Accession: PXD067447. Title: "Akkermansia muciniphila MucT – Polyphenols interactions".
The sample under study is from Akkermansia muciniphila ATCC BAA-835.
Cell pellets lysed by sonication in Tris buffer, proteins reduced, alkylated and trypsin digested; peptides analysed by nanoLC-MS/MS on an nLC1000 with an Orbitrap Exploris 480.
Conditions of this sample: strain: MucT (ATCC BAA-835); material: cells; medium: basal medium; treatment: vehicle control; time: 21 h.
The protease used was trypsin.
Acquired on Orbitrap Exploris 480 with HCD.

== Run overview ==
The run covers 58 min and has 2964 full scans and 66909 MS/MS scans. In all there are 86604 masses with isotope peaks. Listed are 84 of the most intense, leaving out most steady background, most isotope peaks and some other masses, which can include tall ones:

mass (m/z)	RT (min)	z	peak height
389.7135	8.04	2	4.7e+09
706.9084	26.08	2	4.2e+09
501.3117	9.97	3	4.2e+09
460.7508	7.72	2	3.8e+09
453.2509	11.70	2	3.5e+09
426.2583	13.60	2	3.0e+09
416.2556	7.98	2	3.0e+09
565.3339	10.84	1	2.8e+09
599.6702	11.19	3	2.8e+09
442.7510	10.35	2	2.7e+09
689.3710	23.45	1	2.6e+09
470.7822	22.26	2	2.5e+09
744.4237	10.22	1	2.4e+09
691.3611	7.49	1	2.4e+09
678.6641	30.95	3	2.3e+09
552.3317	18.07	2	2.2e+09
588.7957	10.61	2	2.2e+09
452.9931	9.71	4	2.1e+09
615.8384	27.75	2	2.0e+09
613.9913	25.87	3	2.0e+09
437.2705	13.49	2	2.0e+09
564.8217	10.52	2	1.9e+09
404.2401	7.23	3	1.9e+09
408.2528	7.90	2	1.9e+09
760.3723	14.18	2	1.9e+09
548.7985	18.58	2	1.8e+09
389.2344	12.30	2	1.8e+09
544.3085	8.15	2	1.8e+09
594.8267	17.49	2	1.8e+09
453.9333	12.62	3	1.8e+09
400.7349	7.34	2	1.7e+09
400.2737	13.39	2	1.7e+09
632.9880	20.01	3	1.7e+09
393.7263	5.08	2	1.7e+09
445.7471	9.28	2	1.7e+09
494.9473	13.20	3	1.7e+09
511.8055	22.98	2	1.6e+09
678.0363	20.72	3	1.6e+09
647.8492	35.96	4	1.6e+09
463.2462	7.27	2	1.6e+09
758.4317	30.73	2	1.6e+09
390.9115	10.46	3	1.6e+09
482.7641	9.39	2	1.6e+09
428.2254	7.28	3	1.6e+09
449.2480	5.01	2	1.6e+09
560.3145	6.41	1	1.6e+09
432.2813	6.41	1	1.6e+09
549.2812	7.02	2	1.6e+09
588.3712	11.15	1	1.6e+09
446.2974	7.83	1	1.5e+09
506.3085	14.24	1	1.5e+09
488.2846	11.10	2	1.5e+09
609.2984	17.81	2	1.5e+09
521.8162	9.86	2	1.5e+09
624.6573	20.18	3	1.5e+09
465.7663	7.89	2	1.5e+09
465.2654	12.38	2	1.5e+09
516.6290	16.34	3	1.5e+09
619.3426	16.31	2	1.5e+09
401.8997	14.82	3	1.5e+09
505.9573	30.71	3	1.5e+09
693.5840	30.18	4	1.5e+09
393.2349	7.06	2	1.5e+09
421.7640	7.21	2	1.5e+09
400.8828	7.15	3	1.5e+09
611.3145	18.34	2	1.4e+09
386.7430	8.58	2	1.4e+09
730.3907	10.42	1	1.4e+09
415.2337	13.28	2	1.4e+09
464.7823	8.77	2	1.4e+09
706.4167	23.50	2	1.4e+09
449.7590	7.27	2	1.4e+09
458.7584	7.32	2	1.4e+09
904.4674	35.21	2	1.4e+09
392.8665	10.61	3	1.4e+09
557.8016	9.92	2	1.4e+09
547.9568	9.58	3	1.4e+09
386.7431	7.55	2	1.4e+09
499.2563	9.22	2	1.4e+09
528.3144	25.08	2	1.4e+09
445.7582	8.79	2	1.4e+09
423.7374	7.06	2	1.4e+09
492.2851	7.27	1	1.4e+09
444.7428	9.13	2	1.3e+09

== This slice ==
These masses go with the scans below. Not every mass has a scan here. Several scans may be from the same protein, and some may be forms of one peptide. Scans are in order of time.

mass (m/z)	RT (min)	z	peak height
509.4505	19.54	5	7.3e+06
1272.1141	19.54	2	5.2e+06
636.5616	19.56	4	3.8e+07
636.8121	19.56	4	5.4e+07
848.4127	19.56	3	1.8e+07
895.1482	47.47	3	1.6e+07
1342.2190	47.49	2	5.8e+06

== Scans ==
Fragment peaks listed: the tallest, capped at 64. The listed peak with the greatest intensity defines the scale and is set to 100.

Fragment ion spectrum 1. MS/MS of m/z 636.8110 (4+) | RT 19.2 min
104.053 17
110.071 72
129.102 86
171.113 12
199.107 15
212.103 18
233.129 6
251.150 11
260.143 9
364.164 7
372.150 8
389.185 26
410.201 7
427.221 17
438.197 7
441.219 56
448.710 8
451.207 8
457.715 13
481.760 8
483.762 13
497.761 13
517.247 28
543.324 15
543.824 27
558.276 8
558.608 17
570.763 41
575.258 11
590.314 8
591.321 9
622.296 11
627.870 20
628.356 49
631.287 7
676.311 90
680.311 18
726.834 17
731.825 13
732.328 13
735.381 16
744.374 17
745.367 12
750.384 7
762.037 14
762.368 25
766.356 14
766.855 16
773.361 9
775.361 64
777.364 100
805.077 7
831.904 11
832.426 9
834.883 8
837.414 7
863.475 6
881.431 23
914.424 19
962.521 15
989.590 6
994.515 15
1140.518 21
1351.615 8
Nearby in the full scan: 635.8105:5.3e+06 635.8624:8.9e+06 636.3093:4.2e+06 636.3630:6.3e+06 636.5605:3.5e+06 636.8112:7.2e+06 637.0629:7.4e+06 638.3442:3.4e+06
Peak assignments: 777.364 y8 | 676.311 y13++ | 110.071 imm. H | 775.361 y15++ | 441.219 b7++ | 570.763 y11++ | 517.247 y6 | 389.185 y8++ | 762.368 y21+++ 13C | 881.431 b7 | 1140.518 y11 | 914.424 y9 | 680.311 y7 | 212.103 internal PN | 104.053 imm. M | 744.374 b6 | 726.834 y14++ | 766.855 y15-NH3++ | 994.515 b8 | 199.107 internal PT | 766.356 y15-H2O++ | 762.037 y21+++ | 497.761 b8++ | 457.715 y9++ | 171.113 internal PT-CO | 575.258 internal PNPEH | 831.904 y16++ | 251.150 internal IH | 260.143 b2 | 451.207 y13+++ | 372.150 internal NQE | 1351.615 y13 | 364.164 internal PEH | 410.201 internal PTPN | 631.287 b5 | 438.197 internal PNPE
Proposed peptides:
  MKNQEIHLPTPNPEHPYGGGNGR as its M+1 isotope: 90%

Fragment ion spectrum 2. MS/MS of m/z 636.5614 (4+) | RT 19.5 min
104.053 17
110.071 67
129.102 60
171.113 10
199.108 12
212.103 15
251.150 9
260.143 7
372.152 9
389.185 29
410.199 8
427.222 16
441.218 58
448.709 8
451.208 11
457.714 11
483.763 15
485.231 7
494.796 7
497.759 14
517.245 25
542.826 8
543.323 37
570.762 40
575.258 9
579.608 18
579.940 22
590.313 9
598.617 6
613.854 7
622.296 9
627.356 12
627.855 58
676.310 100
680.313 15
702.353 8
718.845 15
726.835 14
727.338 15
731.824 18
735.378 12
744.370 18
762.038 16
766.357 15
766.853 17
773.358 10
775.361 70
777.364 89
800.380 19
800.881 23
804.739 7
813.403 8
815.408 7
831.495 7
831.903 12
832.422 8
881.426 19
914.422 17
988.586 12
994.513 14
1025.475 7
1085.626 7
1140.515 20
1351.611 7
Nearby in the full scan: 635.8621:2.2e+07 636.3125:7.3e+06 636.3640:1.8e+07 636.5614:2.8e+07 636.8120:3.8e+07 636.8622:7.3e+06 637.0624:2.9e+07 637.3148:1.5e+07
Peak assignments: 676.310 y13++ | 777.364 y8 | 775.361 y15++ | 110.071 imm. H | 441.218 b7++ | 570.762 y11++ | 389.185 y8++ | 517.245 y6 | 1140.515 y11 | 881.426 b7 | 744.370 b6 | 766.853 y15-NH3++ | 914.422 y9 | 104.053 imm. M | 762.038 y21+++ | 680.313 y7 | 212.103 internal PN | 727.338 b6-NH3 | 766.357 y15-H2O++ | 994.513 b8 | 497.759 b8++ | 726.835 y14++ | 831.903 y16++ | 199.108 internal PT | 457.714 y9++ | 451.208 y13+++ | 171.113 internal PT-CO | 575.258 internal PNPEH | 372.152 internal NQE | 251.150 internal IH | 702.353 b12++ | 1351.611 y13 | 804.739 y22+++ | 260.143 b2 | 485.231 internal NQEI | 815.408 b14++
Proposed peptides:
  MKNQEIHLPTPNPEHPYGGGNGR: 99%

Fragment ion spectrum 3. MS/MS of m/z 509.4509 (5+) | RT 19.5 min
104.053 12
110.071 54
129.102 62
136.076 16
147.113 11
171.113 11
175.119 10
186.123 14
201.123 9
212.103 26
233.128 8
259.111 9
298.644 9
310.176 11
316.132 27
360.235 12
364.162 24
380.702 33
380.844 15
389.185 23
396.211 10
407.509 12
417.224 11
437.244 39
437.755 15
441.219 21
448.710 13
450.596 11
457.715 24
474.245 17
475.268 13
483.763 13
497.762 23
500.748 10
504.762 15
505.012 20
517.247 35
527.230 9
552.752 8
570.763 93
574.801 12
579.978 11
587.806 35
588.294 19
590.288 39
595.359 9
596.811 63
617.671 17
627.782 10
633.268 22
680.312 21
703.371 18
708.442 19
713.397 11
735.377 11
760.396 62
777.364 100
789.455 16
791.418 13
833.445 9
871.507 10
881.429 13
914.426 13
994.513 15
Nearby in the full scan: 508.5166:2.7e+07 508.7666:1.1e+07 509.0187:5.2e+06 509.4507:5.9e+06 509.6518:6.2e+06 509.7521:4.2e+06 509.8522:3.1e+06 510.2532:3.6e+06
Same neutral mass as scan 2, in a different charge state and at about the same time. Shared peaks include scan 2's b8++, y6, y7, y8, y8++, y9, y9++ and y11++.
Peak assignments: 777.364 y8 | 570.763 y11++ | 596.811 b10++ | 110.071 imm. H | 517.247 y6 | 587.806 b10-H2O++ | 212.103 internal PN | 364.162 internal PEH | 457.715 y9++ | 497.762 b8++ | 389.185 y8++ | 680.312 y7 | 441.219 b7++ | 588.294 b10-NH3++ | 136.076 imm. Y | 994.513 b8 | 380.844 y11+++ | 914.426 y9 | 881.429 b7 | 104.053 imm. M | 175.119 y1 | 627.782 y12++
Proposed peptides:
  MKNQEIHLPTPNPEHPYGGGNGR: 90%

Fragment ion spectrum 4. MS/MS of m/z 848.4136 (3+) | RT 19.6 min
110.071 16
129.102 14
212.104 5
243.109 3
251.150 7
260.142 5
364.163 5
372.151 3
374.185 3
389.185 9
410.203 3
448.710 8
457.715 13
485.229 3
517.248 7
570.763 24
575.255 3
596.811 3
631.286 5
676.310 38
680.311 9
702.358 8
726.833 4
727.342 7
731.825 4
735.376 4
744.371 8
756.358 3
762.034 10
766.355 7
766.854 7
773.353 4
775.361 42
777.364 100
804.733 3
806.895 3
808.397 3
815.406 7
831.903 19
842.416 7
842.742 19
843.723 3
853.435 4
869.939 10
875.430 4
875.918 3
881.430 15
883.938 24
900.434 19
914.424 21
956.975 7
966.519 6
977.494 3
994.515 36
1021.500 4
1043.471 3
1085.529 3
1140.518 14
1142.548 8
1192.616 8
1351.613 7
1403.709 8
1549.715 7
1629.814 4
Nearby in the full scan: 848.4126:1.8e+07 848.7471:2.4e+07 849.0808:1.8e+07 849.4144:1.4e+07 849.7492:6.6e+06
The same neutral mass as scan 3, in a different charge state and at about the same time. Shared peaks include scan 3's b10++, y6, y7, y8, y8++, y9, y9++ and y11++.
Peak assignments: 777.364 y8 | 775.361 y15++ | 676.310 y13++ | 994.515 b8 | 570.763 y11++ | 883.938 b15++ | 914.424 y9 | 831.903 y16++ | 900.434 y17++ | 842.742 precursor-NH3+++ | 110.071 imm. H | 881.430 b7 | 1140.518 y11 | 457.715 y9++ | 762.034 y21+++ | 389.185 y8++ | 680.311 y7 | 1142.548 y21++ | 744.371 b6 | 1403.709 b12 | 1192.616 b10 | 702.358 b12++ | 766.854 y15-NH3++ | 1549.715 y15 | 956.975 y18++ | 517.248 y6 | 815.406 b14++ | 1351.613 y13 | 766.355 y15-H2O++ | 727.342 b6-NH3 | 842.416 precursor-H2O+++ | 251.150 internal IH | 966.519 a8 | 364.163 internal PEH | 631.286 b5 | 260.142 b2 | 212.104 internal PN | 1021.500 y19++ | 1629.814 b14 | 726.833 y14++ | 875.430 b15-NH3++ | 853.435 a7 | 1043.471 y10 | 575.255 internal PNPEH | 372.151 internal NQE | 977.494 b8-NH3 | 804.733 y22+++ | 374.185 b3 | 410.203 internal PTPN | 806.895 b14-NH3++ | 1085.529 y20++ | 596.811 b10++ | 243.109 b4-NH3++
Proposed peptides:
  MKNQEIHLPTPNPEHPYGGGNGR: 99%

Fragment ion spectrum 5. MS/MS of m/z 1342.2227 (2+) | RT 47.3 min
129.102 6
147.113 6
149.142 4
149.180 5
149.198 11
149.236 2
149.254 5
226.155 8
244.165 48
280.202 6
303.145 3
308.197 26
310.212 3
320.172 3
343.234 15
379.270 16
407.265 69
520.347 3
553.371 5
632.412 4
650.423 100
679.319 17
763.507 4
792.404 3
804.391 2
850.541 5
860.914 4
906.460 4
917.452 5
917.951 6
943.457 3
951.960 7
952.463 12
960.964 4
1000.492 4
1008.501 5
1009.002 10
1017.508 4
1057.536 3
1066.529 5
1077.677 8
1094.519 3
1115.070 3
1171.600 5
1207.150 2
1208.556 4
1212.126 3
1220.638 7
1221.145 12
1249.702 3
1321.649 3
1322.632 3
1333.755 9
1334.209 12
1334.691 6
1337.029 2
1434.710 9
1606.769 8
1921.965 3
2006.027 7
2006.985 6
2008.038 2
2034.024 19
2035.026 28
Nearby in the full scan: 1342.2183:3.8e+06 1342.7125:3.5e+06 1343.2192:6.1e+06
Peak assignments: 650.423 y6 | 407.265 internal PPIV | 244.165 y2 | 2035.026 b18 13C | 308.197 internal LPP | 2034.024 b18 | 679.319 b5 | 343.234 y3 | 1221.145 b22++ 13C | 952.463 b17-NH3++ | 1009.002 b18-NH3++ | 1434.710 b12 | 1606.769 b14 | 1077.677 y10 | 226.155 y2-H2O | 951.960 b17-H2O++ | 2006.027 a18 | 1220.638 b22++ | 917.951 b16++ 13C | 129.102 y1-H2O | 147.113 y1 | 1008.501 b18-H2O++ | 850.541 y8 | 917.452 b16++ | 553.371 y5 | 860.914 b15++ | 1017.508 b18++ | 960.964 b17++ | 1208.556 b10 | 763.507 y7 | 1249.702 y12 | 1321.649 b11 | 320.172 b2 | 792.404 b6 | 310.212 internal PIV | 1094.519 b9 | 1212.126 b22-NH3++ | 303.145 b2-NH3
Proposed peptides:
  YRFPDINGMNLLGDNISLPPIVPK: 99%

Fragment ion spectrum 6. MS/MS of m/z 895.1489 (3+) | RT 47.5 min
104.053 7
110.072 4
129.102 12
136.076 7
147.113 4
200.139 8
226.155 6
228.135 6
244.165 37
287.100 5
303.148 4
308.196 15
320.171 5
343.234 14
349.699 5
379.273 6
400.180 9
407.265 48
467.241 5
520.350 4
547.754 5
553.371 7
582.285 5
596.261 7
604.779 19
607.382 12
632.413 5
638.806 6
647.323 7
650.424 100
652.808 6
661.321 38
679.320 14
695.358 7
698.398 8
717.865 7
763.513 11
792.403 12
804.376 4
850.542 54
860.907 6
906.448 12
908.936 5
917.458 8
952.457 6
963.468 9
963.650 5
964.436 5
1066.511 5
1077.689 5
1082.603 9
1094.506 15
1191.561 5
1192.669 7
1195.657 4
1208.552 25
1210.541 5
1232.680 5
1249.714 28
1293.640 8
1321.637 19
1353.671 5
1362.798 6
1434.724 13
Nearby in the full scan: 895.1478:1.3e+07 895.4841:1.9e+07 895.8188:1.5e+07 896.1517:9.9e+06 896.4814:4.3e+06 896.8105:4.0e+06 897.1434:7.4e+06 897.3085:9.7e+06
Same neutral mass as scan 5, at another charge and at about the same time. Shared peaks include scan 5's y1, y2, y3, y5, y6, y7, y8 and y12.
Peak assignments: 650.424 y6 | 850.542 y8 | 407.265 internal PPIV | 661.321 b11++ | 244.165 y2 | 1249.714 y12 | 1208.552 b10 | 1321.637 b11 | 604.779 b10++ | 308.196 internal LPP | 1094.506 b9 | 343.234 y3 | 679.320 b5 | 1434.724 b12 | 906.448 b7 | 129.102 y1-H2O | 792.403 b6 | 763.513 y7 | 963.468 b8 | 400.180 internal DING | 917.458 b16++ | 1293.640 a11 | 200.139 internal IN-CO | 104.053 imm. M | 553.371 y5 | 596.261 b10-NH3++ | 136.076 imm. Y | 717.865 b12++ | 1362.798 y13 | 228.135 internal IN | 652.808 b11-NH3++ | 860.907 b15++ | 226.155 y2-H2O | 952.457 b17-NH3++ | 320.171 b2 | 1232.680 y12-NH3 | 287.100 internal GDN | 467.241 b3 | 1066.511 a9 | 547.754 b9++ | 908.936 b16-NH3++ | 147.113 y1 | 303.148 b2-NH3
Proposed peptides:
  YRFPDINGMNLLGDNISLPPIVPK: 99%

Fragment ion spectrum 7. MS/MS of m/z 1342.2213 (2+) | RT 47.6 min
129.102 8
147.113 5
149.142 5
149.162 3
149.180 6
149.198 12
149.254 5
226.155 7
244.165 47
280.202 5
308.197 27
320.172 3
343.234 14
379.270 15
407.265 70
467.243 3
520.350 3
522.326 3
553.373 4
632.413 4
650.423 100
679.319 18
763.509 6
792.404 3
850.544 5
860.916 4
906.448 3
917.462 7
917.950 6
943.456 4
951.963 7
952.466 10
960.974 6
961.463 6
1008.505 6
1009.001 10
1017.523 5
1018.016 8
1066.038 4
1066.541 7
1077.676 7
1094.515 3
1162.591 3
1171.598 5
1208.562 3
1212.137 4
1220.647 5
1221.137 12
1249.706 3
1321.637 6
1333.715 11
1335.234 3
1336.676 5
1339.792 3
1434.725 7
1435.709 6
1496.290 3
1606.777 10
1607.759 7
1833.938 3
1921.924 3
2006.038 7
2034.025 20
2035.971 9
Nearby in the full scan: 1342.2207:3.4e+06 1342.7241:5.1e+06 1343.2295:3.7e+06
Same precursor as scan 5 and at about the same time. The peaks in common include that scan's y2, y3, y5, y6, y7, y8, y10 and y12.
Peak assignments: 650.423 y6 | 407.265 internal PPIV | 244.165 y2 | 308.197 internal LPP | 2034.025 b18 | 679.319 b5 | 343.234 y3 | 1333.715 precursor-NH3++ | 952.466 b17-NH3++ | 1606.777 b14 | 1009.001 b18-NH3++ | 129.102 y1-H2O | 226.155 y2-H2O | 917.462 b16++ | 1434.725 b12 | 951.963 b17-H2O++ | 1066.541 b19++ 13C | 1077.676 y10 | 1008.505 b18-H2O++ | 1321.637 b11 | 960.974 b17++ | 763.509 y7 | 850.544 y8 | 147.113 y1 | 1220.647 b22++ | 1017.523 b18++ | 553.373 y5 | 860.916 b15++ | 1212.137 b22-NH3++ | 1066.038 b19++ | 320.172 b2 | 1094.515 b9 | 1249.706 y12 | 1208.562 b10 | 906.448 b7 | 467.243 b3 | 1162.591 b21-NH3++ | 792.404 b6
Proposed peptides:
  YRFPDINGMNLLGDNISLPPIVPK: 99%

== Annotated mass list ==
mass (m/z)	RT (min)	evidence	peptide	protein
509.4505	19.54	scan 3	MKNQEIHLPTPNPEHPYGGGNGR	Uncharacterized protein (B2URF9)
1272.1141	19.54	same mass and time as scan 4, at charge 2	MKNQEIHLPTPNPEHPYGGGNGR	Uncharacterized protein (B2URF9)
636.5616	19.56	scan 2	MKNQEIHLPTPNPEHPYGGGNGR	Uncharacterized protein (B2URF9)
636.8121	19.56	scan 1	MKNQEIHLPTPNPEHPYGGGNGR as its M+1 isotope	Uncharacterized protein (B2URF9)
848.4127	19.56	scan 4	MKNQEIHLPTPNPEHPYGGGNGR	Uncharacterized protein (B2URF9)
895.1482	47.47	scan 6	YRFPDINGMNLLGDNISLPPIVPK	Uncharacterized protein (B2URF9)
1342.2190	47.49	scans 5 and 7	YRFPDINGMNLLGDNISLPPIVPK	Uncharacterized protein (B2URF9)

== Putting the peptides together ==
- Scans 1, 2, 3, 4, 5, 6 and 7: 2 peptides of Uncharacterized protein (Amuc_1219, B2URF9). These scans cover residues 1-47 of its 187 residues.